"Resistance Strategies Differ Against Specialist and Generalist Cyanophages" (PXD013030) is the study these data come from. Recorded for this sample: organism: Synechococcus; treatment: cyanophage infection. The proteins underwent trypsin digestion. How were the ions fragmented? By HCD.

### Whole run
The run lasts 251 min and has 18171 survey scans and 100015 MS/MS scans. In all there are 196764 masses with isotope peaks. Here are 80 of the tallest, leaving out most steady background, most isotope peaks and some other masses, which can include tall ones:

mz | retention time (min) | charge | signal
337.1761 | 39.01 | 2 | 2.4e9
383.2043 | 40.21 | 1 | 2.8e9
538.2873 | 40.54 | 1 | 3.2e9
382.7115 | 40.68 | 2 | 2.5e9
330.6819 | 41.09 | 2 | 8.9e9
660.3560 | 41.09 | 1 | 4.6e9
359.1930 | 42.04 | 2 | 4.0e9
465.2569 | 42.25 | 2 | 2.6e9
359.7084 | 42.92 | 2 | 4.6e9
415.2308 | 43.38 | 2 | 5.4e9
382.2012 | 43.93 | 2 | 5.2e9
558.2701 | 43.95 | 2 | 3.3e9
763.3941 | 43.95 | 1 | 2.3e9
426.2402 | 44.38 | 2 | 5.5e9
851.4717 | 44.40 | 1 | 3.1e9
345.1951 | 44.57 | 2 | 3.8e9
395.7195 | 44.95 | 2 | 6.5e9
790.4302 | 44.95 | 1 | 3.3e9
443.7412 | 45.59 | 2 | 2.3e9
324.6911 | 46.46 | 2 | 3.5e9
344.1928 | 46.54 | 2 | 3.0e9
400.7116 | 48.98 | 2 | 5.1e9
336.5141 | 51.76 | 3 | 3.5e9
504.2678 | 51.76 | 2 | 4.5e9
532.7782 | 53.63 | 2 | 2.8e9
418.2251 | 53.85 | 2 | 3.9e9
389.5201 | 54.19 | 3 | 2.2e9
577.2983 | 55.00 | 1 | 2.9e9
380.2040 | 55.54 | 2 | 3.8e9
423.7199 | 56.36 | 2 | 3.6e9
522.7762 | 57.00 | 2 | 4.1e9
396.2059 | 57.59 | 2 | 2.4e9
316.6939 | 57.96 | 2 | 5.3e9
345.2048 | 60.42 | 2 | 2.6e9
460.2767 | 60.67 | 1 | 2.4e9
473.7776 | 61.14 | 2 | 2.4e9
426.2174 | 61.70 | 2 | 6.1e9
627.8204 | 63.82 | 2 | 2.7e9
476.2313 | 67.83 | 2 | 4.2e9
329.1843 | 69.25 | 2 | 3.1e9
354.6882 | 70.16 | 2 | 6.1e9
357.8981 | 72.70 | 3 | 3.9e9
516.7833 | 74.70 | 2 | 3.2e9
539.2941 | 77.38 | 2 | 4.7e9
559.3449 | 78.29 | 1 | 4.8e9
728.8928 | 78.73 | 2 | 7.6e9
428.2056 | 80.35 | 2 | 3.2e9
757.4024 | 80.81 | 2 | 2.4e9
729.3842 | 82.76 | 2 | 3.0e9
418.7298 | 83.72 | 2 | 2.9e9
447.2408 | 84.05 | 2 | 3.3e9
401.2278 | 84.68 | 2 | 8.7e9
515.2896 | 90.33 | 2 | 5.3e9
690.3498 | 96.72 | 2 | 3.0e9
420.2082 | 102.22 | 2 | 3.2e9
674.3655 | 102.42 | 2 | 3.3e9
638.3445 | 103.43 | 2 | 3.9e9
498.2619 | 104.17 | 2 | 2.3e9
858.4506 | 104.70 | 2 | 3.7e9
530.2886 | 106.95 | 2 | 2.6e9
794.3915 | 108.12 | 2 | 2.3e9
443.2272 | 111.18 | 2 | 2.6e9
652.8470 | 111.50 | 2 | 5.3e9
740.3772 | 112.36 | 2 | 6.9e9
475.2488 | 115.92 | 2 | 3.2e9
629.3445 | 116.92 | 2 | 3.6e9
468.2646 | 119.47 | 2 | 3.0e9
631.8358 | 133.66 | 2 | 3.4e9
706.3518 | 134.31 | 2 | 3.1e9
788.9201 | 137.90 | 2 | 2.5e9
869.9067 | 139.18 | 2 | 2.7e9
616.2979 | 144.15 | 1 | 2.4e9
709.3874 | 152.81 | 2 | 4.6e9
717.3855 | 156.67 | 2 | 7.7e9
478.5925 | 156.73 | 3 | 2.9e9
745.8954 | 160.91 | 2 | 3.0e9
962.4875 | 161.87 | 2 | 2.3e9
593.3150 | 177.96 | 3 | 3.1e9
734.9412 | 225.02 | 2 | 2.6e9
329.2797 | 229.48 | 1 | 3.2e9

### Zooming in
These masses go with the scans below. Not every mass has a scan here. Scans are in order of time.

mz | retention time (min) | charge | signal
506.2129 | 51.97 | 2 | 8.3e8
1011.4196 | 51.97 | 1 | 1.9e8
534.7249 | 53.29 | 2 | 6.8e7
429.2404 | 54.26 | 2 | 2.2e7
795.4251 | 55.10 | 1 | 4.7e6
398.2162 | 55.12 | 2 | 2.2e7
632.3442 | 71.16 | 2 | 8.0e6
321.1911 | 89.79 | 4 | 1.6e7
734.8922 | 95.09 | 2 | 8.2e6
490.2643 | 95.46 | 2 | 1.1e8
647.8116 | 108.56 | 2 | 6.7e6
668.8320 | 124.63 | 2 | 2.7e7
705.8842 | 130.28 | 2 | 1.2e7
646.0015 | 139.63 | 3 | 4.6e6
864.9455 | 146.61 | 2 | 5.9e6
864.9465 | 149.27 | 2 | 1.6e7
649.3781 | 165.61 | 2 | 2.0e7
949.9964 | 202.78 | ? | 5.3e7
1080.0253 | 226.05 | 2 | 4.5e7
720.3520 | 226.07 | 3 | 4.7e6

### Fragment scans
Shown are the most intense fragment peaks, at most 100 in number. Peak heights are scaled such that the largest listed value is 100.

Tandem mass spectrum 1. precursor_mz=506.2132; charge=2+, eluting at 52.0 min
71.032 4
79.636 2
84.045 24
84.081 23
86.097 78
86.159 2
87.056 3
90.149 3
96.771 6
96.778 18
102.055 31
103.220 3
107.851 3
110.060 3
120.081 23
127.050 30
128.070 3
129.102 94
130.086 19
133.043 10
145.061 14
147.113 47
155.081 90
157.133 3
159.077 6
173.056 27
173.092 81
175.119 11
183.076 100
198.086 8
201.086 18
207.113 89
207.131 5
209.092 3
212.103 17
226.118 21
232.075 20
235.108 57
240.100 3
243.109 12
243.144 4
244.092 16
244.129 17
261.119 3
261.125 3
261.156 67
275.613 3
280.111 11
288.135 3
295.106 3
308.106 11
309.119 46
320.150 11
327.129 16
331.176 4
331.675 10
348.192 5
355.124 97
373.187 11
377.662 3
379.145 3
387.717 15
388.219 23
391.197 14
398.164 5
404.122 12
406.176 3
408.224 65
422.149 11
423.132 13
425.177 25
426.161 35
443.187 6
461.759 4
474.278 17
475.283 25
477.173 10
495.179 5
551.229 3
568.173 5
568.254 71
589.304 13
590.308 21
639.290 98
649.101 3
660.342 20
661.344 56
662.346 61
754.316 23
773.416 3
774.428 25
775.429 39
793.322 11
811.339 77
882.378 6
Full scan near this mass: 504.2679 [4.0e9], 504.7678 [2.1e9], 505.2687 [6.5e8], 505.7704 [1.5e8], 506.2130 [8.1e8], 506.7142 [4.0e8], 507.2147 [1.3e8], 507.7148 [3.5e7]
Marked peaks:
* 84.045 = imm(E-H2O)
* 84.081 = imm(K-NH3)
* 87.056 = imm(N)
* 102.055 = a1
* 120.081 = imm(F)
* 129.102 = y1-H2O
* 130.086 = y1-NH3
* 133.043 = imm(C(cam))
* 145.061 = internal GD-CO
* 147.113 = y1
* 173.056 = internal GD
* 173.092 = a2
* 183.076 = b2-H2O
* 201.086 = b2
* 232.075 = internal AC(+57.02)
* 240.100 = b3-H2O
* 243.144 = y2-H2O
* 244.092 = internal AGD
* 244.129 = y2-NH3
* 261.156 = y2
* 280.111 = internal C(+57.02)F-CO
* 308.106 = internal C(+57.02)F
* 320.150 = y5^2
* 355.124 = b4-H2O
* 377.662 = y6^2
* 379.145 = internal AC(+57.02)F
* 391.197 = y3-NH3
* 404.122 = internal GDAC(+57.02)
* 406.176 = y7^2
* 408.224 = y3
* 422.149 = internal C(+57.02)FN
* 426.161 = b5-H2O
* 551.229 = y4-NH3
* 568.254 = y4
* 639.290 = y5
* 754.316 = y6
* 793.322 = y7-H2O
* 811.339 = y7
* 882.378 = y8
ID: EAGDAC(+57.02)FNK
Match confidence: very high, 99%

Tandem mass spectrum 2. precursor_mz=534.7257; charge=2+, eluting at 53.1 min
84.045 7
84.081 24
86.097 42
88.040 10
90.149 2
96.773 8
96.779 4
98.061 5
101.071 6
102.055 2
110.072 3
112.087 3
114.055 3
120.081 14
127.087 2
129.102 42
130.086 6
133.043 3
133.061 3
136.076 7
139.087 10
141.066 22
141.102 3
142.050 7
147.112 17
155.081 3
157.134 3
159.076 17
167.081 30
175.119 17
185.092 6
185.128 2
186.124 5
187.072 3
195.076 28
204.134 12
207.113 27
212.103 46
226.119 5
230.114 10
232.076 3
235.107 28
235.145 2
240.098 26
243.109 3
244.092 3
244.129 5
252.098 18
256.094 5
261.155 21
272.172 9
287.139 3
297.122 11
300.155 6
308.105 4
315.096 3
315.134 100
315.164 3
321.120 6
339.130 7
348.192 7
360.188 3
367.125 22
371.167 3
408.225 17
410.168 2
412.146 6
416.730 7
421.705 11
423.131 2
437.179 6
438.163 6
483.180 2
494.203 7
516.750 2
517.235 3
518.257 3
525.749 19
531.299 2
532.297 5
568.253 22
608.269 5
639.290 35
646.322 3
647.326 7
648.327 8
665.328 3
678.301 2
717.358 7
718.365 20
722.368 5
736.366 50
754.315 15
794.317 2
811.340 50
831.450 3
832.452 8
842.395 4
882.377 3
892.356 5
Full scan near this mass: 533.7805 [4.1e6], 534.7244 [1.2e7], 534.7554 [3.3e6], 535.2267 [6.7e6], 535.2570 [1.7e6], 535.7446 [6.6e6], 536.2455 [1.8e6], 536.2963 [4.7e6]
Relative to scan 1, the neutral mass is about 57.02 Da heavier. Shared peaks include that scan's y1, y2, y3, y4, y5, y6, y7 and y8.
Marked peaks:
* 84.045 = imm(E-H2O)
* 84.081 = imm(K-NH3)
* 88.040 = imm(D)
* 102.055 = imm(E)
* 120.081 = imm(F)
* 129.102 = y1-H2O
* 130.086 = y1-NH3
* 133.043 = imm(C(cam))
* 147.112 = y1
* 159.076 = a1
* 187.072 = b1
* 230.114 = a2
* 240.098 = b2-H2O
* 244.092 = internal AGD
* 244.129 = y2-NH3
* 261.155 = y2
* 287.139 = a3
* 297.122 = b3-H2O
* 315.134 = b3
* 408.225 = y3
* 412.146 = b4-H2O
* 483.180 = b5-H2O
* 568.253 = y4
* 639.290 = y5
* 754.315 = y6
* 794.317 = y7-NH3
* 811.340 = y7
* 882.377 = y8
ID: (+57.02)-EAGDAC(+57.02)FNK
Match confidence: moderate, 65%
Other contenders: E(+57.02)AGDAC(+57.02)FNK - very low, 25%
The fragments leave the site open.

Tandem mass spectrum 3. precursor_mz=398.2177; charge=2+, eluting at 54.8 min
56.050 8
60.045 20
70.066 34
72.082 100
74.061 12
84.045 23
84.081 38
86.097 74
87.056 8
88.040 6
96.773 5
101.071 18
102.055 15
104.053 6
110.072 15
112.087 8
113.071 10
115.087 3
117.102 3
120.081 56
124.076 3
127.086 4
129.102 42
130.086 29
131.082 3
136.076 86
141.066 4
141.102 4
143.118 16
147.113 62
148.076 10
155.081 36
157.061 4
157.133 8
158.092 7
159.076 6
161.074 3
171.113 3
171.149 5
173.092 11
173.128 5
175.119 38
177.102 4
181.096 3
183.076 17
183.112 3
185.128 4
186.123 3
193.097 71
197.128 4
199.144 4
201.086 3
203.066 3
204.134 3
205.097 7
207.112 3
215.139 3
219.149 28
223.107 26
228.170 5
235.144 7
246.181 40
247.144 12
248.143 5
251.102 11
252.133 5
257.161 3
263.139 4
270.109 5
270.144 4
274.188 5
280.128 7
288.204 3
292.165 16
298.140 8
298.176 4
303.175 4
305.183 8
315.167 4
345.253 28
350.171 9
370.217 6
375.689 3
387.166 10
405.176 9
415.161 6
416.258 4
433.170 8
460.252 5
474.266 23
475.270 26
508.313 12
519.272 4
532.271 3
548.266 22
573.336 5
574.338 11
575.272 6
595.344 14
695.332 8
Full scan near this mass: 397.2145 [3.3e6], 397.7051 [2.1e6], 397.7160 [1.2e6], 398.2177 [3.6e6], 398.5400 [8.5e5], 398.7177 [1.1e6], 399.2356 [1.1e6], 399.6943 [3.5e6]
Marked peaks:
* 60.045 = imm(S)
* 72.082 = imm(V)
* 84.045 = imm(E-H2O)
* 84.081 = imm(K-NH3)
* 102.055 = a1
* 129.102 = y1-H2O
* 130.086 = y1-NH3
* 136.076 = imm(Y)
* 147.113 = y1
* 173.092 = a2
* 183.076 = b2-H2O
* 201.086 = b2
* 228.170 = y2-H2O
* 246.181 = y2
* 270.109 = b3-H2O
* 298.176 = y5^2
* 345.253 = y3
* 350.171 = internal SYV
* 433.170 = b4-H2O
* 508.313 = y4
* 595.344 = y5
ID: EASYVVK
Match confidence: very high, 98%

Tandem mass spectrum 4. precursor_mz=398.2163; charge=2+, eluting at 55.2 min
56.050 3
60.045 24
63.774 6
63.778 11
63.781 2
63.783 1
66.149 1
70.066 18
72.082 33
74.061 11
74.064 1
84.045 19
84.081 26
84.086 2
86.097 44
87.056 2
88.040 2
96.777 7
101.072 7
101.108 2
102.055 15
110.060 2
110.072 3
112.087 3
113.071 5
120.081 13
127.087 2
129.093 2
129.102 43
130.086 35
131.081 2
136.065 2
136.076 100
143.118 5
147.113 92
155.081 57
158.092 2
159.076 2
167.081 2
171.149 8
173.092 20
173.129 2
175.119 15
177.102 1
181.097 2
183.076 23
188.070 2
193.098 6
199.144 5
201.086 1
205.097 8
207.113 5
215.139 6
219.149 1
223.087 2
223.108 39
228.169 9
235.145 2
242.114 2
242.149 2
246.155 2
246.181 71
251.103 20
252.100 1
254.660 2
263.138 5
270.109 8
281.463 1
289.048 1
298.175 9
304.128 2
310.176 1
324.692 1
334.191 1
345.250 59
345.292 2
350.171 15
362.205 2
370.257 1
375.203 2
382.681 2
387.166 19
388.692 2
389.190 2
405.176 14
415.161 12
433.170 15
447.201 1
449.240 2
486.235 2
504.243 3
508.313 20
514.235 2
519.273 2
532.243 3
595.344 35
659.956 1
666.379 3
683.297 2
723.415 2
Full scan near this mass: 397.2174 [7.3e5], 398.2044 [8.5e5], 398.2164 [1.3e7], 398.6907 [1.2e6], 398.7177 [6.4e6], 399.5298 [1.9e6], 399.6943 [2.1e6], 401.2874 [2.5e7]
Same precursor as scan 3 and at about the same time. The peaks in common include scan 3's b2, y1, y2, y3, y4, y5 and y5^2.
Marked peaks:
* 60.045 = imm(S)
* 72.082 = imm(V)
* 84.045 = imm(E-H2O)
* 84.081 = imm(K-NH3)
* 101.108 = imm(K)
* 102.055 = a1
* 129.102 = y1-H2O
* 130.086 = y1-NH3
* 131.081 = internal AS-CO
* 136.076 = imm(Y)
* 147.113 = y1
* 159.076 = internal AS
* 171.149 = internal VV-CO
* 173.092 = a2
* 183.076 = b2-H2O
* 199.144 = internal VV
* 201.086 = b2
* 223.108 = internal SY-CO
* 228.169 = y2-H2O
* 235.145 = internal YV-CO
* 246.181 = y2
* 251.103 = internal SY
* 254.660 = y4^2
* 263.138 = internal YV
* 270.109 = b3-H2O
* 298.175 = y5^2
* 324.692 = y6-H2O^2
* 345.250 = y3
* 350.171 = internal SYV
* 362.205 = internal YVV
* 433.170 = b4-H2O
* 449.240 = internal SYVV
* 508.313 = y4
* 532.243 = b5-H2O
* 595.344 = y5
* 666.379 = y6
ID: EASYVVK
Match confidence: very high, 99%

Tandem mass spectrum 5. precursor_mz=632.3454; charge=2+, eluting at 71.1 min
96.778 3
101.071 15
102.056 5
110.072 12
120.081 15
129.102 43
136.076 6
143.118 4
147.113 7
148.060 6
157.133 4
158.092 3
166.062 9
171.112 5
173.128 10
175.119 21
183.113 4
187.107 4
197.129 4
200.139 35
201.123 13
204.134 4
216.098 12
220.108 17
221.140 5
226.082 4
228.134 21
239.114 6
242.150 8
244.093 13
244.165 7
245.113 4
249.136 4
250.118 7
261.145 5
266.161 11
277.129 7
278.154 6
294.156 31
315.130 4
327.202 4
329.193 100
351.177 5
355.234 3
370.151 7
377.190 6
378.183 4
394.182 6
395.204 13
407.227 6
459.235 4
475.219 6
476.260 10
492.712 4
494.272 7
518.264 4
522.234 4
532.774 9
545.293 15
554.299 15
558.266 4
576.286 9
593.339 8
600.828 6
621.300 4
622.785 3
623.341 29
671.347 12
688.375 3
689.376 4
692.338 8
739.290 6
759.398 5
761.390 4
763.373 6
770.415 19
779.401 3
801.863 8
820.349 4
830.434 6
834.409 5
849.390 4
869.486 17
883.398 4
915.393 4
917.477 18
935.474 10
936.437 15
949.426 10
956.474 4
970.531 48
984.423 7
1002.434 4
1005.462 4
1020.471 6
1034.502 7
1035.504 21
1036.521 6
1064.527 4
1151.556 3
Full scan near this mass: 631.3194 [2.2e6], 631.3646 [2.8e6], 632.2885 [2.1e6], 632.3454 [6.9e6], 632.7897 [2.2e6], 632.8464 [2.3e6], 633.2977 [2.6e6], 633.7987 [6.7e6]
Marked peaks:
* 110.072 = imm(H)
* 129.102 = a1
* 158.092 = y1-NH3
* 173.128 = internal TV-CO
* 175.119 = y1
* 183.113 = internal TV-H2O
* 200.139 = internal IN-CO
* 201.123 = internal TV
* 228.134 = internal IN
* 239.114 = internal HT
* 266.161 = a2
* 294.156 = b2
* 327.202 = internal VIN
* 329.193 = y3
* 377.190 = b3-H2O
* 395.204 = b3
* 476.260 = b4-H2O
* 494.272 = b4
* 545.293 = b10^2
* 554.299 = y10^2
* 558.266 = y5
* 593.339 = b5
* 623.341 = prec-H2O^2
* 671.347 = y6
* 770.415 = y7
* 869.486 = y8
* 917.477 = b8-H2O
* 970.531 = y9
ID: (+57.02)-VHTVVINDPGR
Match confidence: moderate, 75%
Other contenders: (+57.02)-VHTVVLNDPGR - very low, 15%
I/L variants: identical fragment masses.

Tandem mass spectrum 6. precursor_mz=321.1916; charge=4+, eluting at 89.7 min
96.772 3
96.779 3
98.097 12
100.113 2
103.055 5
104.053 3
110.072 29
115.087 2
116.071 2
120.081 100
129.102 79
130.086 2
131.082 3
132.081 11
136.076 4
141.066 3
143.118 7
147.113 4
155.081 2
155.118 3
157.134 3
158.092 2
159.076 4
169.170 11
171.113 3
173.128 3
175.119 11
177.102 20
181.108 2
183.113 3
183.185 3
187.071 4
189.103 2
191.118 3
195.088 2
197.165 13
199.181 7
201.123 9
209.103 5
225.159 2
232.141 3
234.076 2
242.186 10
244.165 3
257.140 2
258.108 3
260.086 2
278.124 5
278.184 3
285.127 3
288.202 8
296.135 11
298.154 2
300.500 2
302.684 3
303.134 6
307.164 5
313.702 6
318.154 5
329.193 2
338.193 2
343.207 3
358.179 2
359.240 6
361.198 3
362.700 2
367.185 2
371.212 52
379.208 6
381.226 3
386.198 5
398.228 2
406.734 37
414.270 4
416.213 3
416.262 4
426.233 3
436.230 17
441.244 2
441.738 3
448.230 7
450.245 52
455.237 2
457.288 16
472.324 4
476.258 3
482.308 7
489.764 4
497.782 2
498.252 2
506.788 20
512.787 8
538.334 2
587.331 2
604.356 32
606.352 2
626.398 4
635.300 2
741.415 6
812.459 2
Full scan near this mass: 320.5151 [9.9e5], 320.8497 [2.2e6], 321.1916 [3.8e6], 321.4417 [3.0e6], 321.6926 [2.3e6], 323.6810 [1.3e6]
Marked peaks: none made
ID: none found

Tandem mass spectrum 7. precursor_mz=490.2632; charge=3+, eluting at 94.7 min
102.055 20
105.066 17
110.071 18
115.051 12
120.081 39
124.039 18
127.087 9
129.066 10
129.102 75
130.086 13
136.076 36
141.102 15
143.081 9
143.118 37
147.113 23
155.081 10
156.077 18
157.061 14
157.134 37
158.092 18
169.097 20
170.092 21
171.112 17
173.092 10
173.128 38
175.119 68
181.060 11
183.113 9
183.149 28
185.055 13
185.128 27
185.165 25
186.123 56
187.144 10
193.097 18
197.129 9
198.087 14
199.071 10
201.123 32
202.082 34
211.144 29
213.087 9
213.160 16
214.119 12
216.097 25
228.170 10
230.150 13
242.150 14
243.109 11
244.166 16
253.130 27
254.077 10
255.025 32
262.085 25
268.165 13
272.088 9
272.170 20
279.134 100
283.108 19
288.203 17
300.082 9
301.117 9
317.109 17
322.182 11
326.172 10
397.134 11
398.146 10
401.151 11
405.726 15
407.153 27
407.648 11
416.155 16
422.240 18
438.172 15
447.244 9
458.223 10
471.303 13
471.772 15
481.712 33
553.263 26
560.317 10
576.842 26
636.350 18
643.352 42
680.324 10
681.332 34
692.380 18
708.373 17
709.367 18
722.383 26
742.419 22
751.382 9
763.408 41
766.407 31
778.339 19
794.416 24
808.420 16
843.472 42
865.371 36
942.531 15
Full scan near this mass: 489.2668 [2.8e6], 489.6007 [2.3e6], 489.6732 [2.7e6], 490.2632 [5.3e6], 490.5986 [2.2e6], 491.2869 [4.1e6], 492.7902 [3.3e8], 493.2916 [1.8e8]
Marked peaks:
* 158.092 = y1-NH3
* 175.119 = y1
* 185.055 = b2-NH3
* 202.082 = b2
* 272.170 = y2
* 300.082 = b3-NH3
* 317.109 = b3
* 322.182 = y6^2
* 397.134 = b4-NH3
* 422.240 = y8^2
* 471.303 = y4
* 471.772 = y9^2
* 576.842 = y11^2
* 643.352 = y6
* 742.419 = y7
* 808.420 = b8-H2O
* 843.472 = y8
* 942.531 = y9
ID: SNDPLVTVGDAKPR
Match confidence: very high, 99%

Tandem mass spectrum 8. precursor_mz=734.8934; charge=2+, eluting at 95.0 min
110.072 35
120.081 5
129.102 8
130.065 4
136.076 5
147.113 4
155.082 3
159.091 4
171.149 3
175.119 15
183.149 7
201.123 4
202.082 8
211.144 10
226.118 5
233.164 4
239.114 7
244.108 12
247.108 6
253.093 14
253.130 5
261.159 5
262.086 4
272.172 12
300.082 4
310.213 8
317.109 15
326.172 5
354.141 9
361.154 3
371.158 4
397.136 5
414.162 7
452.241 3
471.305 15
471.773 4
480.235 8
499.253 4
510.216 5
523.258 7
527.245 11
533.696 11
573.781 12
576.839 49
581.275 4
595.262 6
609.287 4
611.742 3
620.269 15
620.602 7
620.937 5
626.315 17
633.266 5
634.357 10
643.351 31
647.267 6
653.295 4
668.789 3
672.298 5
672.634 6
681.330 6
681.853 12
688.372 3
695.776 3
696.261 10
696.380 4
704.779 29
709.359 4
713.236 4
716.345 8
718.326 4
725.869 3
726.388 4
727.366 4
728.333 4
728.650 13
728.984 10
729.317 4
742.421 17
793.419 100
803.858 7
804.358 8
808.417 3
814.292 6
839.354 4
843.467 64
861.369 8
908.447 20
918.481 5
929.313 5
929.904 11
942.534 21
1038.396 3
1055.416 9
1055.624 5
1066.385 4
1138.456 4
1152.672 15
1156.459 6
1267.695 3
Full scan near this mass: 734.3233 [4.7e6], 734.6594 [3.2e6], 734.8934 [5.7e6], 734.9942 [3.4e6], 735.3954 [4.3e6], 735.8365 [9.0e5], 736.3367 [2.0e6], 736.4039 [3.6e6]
Same neutral mass as scan 7, at another charge and at about the same time. Recurring here: that scan's y2, y4, y6, y7, y8, y9, y9^2 and y11^2.
Marked peaks:
* 175.119 = y1
* 202.082 = b2
* 272.172 = y2
* 300.082 = b3-NH3
* 310.213 = internal PLV
* 317.109 = b3
* 326.172 = internal DPL
* 397.136 = b4-NH3
* 414.162 = b4
* 471.305 = y4
* 471.773 = y9^2
* 499.253 = a5
* 510.216 = b5-NH3
* 527.245 = b5
* 576.839 = y11^2
* 609.287 = b6-NH3
* 626.315 = b6
* 634.357 = y12^2
* 643.351 = y6
* 709.359 = b7-H2O
* 727.366 = b7
* 742.421 = y7
* 808.417 = b8-H2O
* 843.467 = y8
* 942.534 = y9
* 1055.624 = y10
* 1152.672 = y11
* 1267.695 = y12
ID: SNDPLVTVGDAKPR
Match confidence: very high, 99%

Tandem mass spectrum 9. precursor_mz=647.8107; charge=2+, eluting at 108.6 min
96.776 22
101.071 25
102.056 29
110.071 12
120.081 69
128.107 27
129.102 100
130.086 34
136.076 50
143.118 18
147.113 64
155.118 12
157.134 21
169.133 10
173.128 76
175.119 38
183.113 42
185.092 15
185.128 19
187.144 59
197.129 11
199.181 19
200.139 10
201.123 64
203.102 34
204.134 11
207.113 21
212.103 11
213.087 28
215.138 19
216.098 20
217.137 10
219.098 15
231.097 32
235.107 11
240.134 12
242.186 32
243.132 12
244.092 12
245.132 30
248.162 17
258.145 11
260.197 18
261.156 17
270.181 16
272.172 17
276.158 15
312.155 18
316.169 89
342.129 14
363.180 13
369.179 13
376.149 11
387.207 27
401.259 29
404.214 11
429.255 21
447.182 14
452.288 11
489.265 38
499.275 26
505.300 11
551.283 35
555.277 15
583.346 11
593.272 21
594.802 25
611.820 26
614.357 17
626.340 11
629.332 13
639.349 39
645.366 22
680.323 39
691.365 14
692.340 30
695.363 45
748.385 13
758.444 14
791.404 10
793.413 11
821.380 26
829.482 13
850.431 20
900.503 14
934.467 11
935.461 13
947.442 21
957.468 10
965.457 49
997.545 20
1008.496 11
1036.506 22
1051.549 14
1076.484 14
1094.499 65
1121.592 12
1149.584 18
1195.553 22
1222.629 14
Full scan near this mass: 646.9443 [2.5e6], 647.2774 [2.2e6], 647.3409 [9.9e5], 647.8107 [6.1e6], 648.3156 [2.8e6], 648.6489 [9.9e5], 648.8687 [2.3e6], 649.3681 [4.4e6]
Marked peaks:
* 101.071 = imm(Q)
* 102.056 = imm(E)
* 120.081 = imm(F)
* 129.102 = y1-H2O
* 130.086 = y1-NH3
* 147.113 = y1
* 173.128 = a2
* 183.113 = b2-H2O
* 201.123 = b2
* 258.145 = y2-H2O
* 276.158 = y2
* 312.155 = b3-H2O
* 404.214 = y3
* 551.283 = y4
* 680.323 = y5
* 793.413 = y6
* 850.431 = y7
* 947.442 = y8-H2O
* 965.457 = y8
* 1076.484 = y9-H2O
* 1094.499 = y9
* 1195.553 = y10
ID: VTES(+27.99)GLEFQEK
Match confidence: high, 90%

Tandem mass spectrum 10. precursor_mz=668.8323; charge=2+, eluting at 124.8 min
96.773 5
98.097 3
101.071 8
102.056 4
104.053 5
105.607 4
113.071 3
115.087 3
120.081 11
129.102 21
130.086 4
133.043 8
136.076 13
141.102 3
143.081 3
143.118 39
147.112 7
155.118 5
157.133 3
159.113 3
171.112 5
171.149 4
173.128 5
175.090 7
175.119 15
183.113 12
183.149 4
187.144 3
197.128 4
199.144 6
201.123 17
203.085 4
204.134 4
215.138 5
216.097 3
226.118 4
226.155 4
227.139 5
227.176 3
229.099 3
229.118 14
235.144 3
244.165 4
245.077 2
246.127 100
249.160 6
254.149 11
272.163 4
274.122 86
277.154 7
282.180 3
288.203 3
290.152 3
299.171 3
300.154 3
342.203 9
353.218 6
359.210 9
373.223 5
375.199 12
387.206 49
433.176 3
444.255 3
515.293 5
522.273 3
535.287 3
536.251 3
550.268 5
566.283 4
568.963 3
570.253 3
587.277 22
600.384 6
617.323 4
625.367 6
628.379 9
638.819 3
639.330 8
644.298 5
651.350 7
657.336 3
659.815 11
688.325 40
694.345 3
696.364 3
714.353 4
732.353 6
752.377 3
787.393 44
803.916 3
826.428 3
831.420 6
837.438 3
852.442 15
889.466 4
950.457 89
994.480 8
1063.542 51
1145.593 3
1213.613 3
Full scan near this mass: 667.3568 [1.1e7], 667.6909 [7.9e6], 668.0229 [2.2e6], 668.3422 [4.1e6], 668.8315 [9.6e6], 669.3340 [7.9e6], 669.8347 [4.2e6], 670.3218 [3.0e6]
Marked peaks:
* 102.056 = imm(E)
* 133.043 = a1
* 136.076 = imm(Y)
* 173.128 = internal VT-CO
* 175.119 = y1
* 183.113 = internal VT-H2O
* 201.123 = internal VT
* 227.176 = internal LI
* 246.127 = a2
* 249.160 = internal IY-CO
* 274.122 = b2
* 277.154 = internal IY
* 359.210 = a3
* 375.199 = y3
* 387.206 = b3
* 522.273 = a4
* 550.268 = b4
* 570.253 = y5-NH3
* 587.277 = y5
* 688.325 = y6
* 787.393 = y7
* 950.457 = y8
* 1063.542 = y9
ID: C(+57.02)LIYVTPDAER
Match confidence: very high, 99%

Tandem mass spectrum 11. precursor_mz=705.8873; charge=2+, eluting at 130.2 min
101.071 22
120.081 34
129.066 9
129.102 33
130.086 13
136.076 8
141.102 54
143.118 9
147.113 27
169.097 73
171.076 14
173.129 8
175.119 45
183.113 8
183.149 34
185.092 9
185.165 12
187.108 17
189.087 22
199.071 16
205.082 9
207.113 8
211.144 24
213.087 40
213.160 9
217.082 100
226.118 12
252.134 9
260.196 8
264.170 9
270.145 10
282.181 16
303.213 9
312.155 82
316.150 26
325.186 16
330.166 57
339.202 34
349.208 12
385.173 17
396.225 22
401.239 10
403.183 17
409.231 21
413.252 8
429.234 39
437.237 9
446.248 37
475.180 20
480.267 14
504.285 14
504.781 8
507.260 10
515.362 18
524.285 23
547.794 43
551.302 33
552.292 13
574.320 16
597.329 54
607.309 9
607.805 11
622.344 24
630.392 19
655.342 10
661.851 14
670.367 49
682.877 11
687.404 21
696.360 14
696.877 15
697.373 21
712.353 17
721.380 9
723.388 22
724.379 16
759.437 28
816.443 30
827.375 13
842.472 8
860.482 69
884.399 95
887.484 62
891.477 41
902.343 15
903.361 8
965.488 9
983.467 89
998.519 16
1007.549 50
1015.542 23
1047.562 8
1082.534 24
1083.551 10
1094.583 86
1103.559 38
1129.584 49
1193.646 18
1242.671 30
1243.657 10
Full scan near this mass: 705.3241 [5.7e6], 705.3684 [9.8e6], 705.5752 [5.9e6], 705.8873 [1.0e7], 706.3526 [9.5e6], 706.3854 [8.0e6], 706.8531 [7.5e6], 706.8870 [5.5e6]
Marked peaks:
* 101.071 = imm(Q)
* 129.102 = y1-H2O
* 130.086 = y1-NH3
* 141.102 = a2
* 147.113 = y1
* 169.097 = b2
* 260.196 = y2
* 264.170 = b3-H2O
* 282.181 = b3
* 325.186 = internal PLN
* 396.225 = b4
* 429.234 = y4-NH3
* 507.260 = b5-NH3
* 524.285 = b5
* 574.320 = y5
* 661.851 = y12-NH3^2
* 670.367 = y12^2
* 687.404 = y6
* 696.877 = prec-H2O^2
* 697.373 = prec-NH3^2
* 816.443 = y7
* 887.484 = y8
* 998.519 = y9-NH3
* 1015.542 = y9
* 1129.584 = y10
* 1242.671 = y11
ID: APLNQAEIQAS(+27.99)IK
Match confidence: high, 85%

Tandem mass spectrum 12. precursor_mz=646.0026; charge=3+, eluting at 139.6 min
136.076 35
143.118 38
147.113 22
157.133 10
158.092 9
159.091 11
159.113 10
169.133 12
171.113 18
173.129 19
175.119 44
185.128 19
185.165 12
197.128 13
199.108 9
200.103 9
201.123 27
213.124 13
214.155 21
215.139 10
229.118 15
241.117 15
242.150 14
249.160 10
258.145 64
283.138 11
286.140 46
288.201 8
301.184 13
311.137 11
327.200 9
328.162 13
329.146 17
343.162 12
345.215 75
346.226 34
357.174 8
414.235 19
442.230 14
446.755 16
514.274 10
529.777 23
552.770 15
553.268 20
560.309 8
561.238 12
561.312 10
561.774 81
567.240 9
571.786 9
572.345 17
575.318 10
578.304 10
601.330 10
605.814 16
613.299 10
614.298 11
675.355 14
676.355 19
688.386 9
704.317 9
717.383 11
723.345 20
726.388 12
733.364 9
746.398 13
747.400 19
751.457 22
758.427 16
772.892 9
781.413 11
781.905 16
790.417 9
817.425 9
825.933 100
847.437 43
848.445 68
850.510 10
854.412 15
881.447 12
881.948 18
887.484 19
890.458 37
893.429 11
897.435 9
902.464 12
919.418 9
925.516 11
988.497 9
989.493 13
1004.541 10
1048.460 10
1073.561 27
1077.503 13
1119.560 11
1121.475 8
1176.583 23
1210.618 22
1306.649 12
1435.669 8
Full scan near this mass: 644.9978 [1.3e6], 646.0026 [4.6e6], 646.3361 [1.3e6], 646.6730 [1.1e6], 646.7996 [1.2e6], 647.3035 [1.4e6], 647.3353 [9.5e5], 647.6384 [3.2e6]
Marked peaks:
* 147.113 = y1
* 159.091 = imm(W)
* 249.160 = y5-H2O^2
* 258.145 = a2
* 286.140 = b2
* 311.137 = internal EAQ-H2O
* 327.200 = y3-H2O
* 328.162 = internal AQQ
* 329.146 = internal EAQ
* 345.215 = y3
* 357.174 = b3
* 572.345 = y6
* 605.814 = y11^2
* 613.299 = b5
* 717.383 = y13-H2O^2
* 726.388 = b6
* 758.427 = y8
* 781.413 = y14-H2O^2
* 781.905 = y14-NH3^2
* 790.417 = y14^2
* 817.425 = y15-NH3^2
* 825.933 = y15^2
* 881.447 = y16-H2O^2
* 881.948 = y16-NH3^2
* 887.484 = y9
* 890.458 = y16^2
* 1073.561 = y10
* 1210.618 = y11
ID: (+57.02)-VEAQQLHWESVGGLPTK
Match confidence: moderate, 70%
Other contenders: VE(+57.02)AQQLHWESVGGLPTK - very low, 5%
The fragments leave the site open.

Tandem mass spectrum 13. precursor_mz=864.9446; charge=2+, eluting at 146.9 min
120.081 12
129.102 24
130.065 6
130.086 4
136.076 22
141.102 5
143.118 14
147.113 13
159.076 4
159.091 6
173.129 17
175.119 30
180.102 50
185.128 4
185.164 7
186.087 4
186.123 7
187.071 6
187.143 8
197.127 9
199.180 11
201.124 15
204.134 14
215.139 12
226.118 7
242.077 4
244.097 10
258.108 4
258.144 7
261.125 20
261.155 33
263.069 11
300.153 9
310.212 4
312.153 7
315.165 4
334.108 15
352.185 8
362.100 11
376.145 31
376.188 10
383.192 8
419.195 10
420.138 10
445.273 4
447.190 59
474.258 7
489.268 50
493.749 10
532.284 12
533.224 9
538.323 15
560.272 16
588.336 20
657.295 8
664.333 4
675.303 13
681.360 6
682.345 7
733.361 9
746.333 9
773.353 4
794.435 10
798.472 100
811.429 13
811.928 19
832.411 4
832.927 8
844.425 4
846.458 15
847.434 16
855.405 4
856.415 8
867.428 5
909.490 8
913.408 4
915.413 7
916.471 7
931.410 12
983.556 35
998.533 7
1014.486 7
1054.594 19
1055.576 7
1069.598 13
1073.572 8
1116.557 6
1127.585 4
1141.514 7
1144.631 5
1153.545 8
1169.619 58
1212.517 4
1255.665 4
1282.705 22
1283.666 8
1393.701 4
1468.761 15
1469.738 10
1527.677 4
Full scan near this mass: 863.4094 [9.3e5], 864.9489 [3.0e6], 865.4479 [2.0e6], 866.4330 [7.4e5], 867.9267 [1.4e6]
Marked peaks:
* 129.102 = y1-H2O
* 130.086 = y1-NH3
* 147.113 = y1
* 159.076 = internal DA-CO
* 185.128 = internal AI
* 186.087 = internal GQ
* 186.123 = y2-H2O
* 187.071 = internal DA
* 197.127 = b2-CH4SO
* 204.134 = y2
* 226.118 = internal QP
* 261.125 = b2
* 263.069 = internal M(+15.99)D
* 300.153 = internal DAI
* 310.212 = internal PLV
* 312.153 = b3-CH4SO
* 334.108 = internal M(+15.99)DA
* 376.188 = y3
* 383.192 = b4-CH4SO
* 419.195 = a4
* 447.190 = b4
* 489.268 = y4
* 532.284 = a5
* 560.272 = b5
* 588.336 = y5
* 657.295 = b6-H2O
* 675.303 = b6
* 682.345 = b7-CH4SO
* 746.333 = b7
* 798.472 = y7
* 909.490 = y8-NH3
* 913.408 = b9-H2O
* 931.410 = b9
* 983.556 = y9
* 1054.594 = y10
* 1169.619 = y11
* 1282.705 = y12
* 1468.761 = y14
ID: LM(+15.99)DAIDAGQPLVLD(+57.02)GK
Match confidence: moderate, 75%

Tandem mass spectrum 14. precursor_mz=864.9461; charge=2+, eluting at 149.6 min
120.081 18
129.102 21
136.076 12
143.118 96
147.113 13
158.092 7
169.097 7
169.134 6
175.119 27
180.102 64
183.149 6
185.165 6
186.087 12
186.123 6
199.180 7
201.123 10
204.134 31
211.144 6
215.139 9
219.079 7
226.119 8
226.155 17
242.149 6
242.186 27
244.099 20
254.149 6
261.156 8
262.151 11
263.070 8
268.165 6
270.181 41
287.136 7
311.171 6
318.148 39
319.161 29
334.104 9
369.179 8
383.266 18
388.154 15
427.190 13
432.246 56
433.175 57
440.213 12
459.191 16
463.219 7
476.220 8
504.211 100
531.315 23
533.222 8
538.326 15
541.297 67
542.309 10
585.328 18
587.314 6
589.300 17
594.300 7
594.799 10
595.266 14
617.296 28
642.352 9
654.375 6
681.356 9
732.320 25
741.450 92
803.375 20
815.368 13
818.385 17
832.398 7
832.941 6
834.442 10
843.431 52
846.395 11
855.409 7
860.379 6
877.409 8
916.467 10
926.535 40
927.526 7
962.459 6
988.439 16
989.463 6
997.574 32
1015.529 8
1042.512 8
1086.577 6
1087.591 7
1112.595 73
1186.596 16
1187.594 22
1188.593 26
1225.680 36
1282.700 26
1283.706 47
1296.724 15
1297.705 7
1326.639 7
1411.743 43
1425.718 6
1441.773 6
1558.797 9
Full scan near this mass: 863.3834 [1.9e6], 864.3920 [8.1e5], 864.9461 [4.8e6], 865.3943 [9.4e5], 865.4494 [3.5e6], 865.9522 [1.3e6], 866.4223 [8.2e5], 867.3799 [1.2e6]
Marked peaks:
* 129.102 = y1-H2O
* 143.118 = a1
* 147.113 = y1
* 158.092 = internal GQ-CO
* 183.149 = internal PL-CO
* 186.087 = internal GQ
* 186.123 = y2-H2O
* 204.134 = y2
* 211.144 = internal PL
* 226.119 = internal QP
* 254.149 = b2-CH4SO
* 263.070 = internal M(+15.99)D
* 318.148 = b2
* 319.161 = y3
* 334.104 = internal M(+15.99)DA
* 369.179 = b3-CH4SO
* 432.246 = y4
* 433.175 = b3
* 440.213 = b4-CH4SO
* 476.220 = a4
* 504.211 = b4
* 531.315 = y5
* 538.326 = internal PLVLD
* 589.300 = a5
* 617.296 = b5
* 732.320 = b6
* 741.450 = y7
* 832.941 = prec-CH4SO^2
* 860.379 = b8
* 926.535 = y9
* 988.439 = b9
* 997.574 = y10
* 1112.595 = y11
* 1225.680 = y12
* 1296.724 = y13
* 1411.743 = y14
ID: (+57.02)-LM(+15.99)DAIDAGQPLVLDGK
Match confidence: high, 85%

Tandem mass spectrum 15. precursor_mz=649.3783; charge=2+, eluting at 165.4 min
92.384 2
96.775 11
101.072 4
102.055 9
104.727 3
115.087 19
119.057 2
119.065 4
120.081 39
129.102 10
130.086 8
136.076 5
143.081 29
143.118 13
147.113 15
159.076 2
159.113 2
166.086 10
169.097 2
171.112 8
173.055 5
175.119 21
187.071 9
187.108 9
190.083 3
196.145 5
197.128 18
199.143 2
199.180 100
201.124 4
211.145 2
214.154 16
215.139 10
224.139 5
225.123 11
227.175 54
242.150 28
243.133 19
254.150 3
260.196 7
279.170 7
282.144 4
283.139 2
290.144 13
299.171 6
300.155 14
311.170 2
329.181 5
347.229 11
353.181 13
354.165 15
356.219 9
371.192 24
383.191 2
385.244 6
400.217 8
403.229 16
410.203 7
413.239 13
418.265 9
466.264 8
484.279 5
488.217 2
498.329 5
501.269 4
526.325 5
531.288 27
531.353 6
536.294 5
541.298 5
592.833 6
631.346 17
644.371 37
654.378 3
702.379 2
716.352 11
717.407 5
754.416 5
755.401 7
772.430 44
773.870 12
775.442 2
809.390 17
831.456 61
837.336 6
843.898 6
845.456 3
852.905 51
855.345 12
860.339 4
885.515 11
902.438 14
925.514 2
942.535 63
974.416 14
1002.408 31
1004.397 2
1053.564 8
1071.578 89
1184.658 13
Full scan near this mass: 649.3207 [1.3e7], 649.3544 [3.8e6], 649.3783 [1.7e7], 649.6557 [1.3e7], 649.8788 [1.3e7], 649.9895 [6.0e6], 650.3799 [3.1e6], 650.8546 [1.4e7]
Marked peaks:
* 101.072 = imm(Q)
* 102.055 = imm(E)
* 143.118 = internal GL-CO
* 159.076 = internal EG-CO
* 171.112 = internal GL
* 175.119 = y1
* 187.071 = internal EG
* 199.180 = a2
* 214.154 = internal LQ-CO
* 215.139 = internal LE-CO
* 225.123 = internal LE-H2O
* 227.175 = b2
* 242.150 = internal LQ
* 243.133 = internal LE
* 282.144 = internal LEG-H2O
* 290.144 = y2
* 299.171 = internal GLQ
* 300.155 = internal LEG
* 356.219 = b3
* 385.244 = a4
* 403.229 = y3
* 413.239 = b4
* 498.329 = a5
* 526.325 = b5
* 531.288 = y4
* 536.294 = y9^2
* 592.833 = y10^2
* 644.371 = y5
* 654.378 = b6
* 754.416 = y6-H2O
* 755.401 = y6-NH3
* 772.430 = y6
* 885.515 = y7
* 925.514 = y8-NH3
* 942.535 = y8
* 1053.564 = y9-H2O
* 1071.578 = y9
* 1184.658 = y10
ID: ILEGLQLQLDR
Match confidence: very high, 99%

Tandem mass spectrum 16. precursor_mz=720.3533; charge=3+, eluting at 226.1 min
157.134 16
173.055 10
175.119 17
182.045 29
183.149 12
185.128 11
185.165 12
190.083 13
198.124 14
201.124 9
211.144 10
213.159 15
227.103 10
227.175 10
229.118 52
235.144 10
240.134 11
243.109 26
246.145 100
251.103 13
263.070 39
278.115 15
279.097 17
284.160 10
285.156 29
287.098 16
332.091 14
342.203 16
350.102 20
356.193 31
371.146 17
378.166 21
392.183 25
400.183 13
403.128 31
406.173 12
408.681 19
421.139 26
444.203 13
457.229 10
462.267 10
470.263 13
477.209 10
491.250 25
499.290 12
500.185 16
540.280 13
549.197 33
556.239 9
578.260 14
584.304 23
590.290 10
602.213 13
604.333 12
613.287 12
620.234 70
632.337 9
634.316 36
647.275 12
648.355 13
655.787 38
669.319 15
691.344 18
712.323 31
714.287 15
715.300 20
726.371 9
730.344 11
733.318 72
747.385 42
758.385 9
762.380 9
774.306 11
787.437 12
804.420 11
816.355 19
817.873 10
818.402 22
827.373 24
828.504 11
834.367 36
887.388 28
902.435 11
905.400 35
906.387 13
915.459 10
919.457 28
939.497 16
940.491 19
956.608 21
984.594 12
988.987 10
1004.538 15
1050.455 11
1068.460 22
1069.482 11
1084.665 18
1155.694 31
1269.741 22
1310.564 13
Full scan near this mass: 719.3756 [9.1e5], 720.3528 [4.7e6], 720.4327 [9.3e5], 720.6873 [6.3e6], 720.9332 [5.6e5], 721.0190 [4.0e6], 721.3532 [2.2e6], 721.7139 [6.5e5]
Marked peaks:
* 229.118 = y2-NH3
* 246.145 = y2
* 263.070 = b2
* 332.091 = b3-H2O
* 342.203 = internal LLD
* 350.102 = b3
* 356.193 = internal NQL
* 378.166 = internal DYV
* 392.183 = internal LDY
* 403.128 = b4-H2O
* 406.173 = internal YNQ
* 421.139 = b4
* 470.263 = internal QLLD
* 477.209 = internal AYNQ
* 491.250 = y4-NH3
* 549.197 = b5
* 556.239 = b6-CH4SO
* 620.234 = b6
* 669.319 = b7-CH4SO
* 715.300 = b7-H2O
* 733.318 = b7
* 816.355 = b8-H2O
* 834.367 = b8
* 887.388 = b9-H2O
* 905.400 = b9
* 1050.455 = b10-H2O
* 1068.460 = b10
* 1310.564 = b12
ID: DM(+15.99)SAQALTAYNQLLDYVIN
Match confidence: very high, 99%

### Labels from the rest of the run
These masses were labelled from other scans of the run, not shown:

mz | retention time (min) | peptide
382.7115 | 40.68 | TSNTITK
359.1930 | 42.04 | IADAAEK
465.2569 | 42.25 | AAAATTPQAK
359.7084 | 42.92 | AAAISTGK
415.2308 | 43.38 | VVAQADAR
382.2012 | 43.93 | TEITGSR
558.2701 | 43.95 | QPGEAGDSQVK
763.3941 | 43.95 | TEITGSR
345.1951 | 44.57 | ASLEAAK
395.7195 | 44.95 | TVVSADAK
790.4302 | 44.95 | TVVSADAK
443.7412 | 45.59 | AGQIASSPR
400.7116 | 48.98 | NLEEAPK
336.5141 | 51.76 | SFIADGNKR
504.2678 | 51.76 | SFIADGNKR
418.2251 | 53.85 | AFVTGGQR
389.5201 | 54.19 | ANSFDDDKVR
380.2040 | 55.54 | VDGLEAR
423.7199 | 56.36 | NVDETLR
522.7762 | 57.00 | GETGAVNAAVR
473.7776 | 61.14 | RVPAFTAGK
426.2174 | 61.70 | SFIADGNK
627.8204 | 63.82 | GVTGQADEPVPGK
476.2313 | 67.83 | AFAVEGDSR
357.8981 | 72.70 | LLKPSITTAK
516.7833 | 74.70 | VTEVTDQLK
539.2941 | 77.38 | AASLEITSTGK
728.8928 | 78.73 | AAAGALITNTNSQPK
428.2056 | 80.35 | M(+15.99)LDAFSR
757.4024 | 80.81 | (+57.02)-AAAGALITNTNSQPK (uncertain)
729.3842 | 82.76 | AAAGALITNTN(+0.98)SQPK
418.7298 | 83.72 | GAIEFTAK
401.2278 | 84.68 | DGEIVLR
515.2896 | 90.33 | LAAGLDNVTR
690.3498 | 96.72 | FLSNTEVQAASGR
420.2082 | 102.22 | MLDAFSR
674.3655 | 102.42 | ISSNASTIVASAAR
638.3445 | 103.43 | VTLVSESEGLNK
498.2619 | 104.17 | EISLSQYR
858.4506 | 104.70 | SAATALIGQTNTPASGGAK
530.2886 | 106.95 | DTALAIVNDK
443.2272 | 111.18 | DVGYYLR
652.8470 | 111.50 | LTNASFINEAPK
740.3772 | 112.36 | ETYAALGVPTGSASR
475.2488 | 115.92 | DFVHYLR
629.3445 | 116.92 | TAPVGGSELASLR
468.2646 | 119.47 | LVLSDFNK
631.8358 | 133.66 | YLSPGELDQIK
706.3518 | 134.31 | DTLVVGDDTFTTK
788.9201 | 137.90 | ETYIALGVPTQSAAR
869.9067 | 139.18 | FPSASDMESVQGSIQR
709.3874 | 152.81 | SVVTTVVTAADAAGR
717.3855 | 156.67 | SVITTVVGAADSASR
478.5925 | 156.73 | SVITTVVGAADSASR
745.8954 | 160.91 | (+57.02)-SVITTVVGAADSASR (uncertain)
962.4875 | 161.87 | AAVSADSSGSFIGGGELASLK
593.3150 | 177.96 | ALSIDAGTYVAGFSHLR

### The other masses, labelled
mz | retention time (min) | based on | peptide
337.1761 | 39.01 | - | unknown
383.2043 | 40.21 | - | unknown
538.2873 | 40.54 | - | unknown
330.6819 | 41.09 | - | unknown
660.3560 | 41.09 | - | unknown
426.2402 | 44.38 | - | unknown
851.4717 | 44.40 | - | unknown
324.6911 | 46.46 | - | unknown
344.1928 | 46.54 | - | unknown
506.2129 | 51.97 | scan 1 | EAGDAC(+57.02)FNK
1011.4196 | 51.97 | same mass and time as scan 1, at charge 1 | EAGDAC(+57.02)FNK
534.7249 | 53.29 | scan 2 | (+57.02)-EAGDAC(+57.02)FNK (site uncertain)
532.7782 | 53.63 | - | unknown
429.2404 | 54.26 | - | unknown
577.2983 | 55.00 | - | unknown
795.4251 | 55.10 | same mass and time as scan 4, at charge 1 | EASYVVK
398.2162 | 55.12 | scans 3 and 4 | EASYVVK
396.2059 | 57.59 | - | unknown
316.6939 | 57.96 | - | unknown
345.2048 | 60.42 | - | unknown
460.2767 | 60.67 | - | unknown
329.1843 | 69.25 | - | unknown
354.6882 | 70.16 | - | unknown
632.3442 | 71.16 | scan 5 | (+57.02)-VHTVVINDPGR (I or L uncertain)
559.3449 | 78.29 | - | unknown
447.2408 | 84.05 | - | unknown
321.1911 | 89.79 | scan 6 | unknown
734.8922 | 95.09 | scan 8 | SNDPLVTVGDAKPR
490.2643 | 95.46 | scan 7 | SNDPLVTVGDAKPR
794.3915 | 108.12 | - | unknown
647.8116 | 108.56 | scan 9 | VTES(+27.99)GLEFQEK
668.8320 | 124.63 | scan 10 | C(+57.02)LIYVTPDAER
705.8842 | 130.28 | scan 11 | APLNQAEIQAS(+27.99)IK
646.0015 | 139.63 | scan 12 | (+57.02)-VEAQQLHWESVGGLPTK (uncertain)
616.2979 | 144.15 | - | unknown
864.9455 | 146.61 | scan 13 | LM(+15.99)DAIDAGQPLVLD(+57.02)GK (uncertain)
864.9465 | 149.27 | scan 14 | (+57.02)-LM(+15.99)DAIDAGQPLVLDGK
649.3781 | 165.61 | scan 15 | ILEGLQLQLDR
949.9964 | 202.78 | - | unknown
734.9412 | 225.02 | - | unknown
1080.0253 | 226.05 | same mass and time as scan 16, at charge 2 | DM(+15.99)SAQALTAYNQLLDYVIN
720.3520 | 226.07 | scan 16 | DM(+15.99)SAQALTAYNQLLDYVIN
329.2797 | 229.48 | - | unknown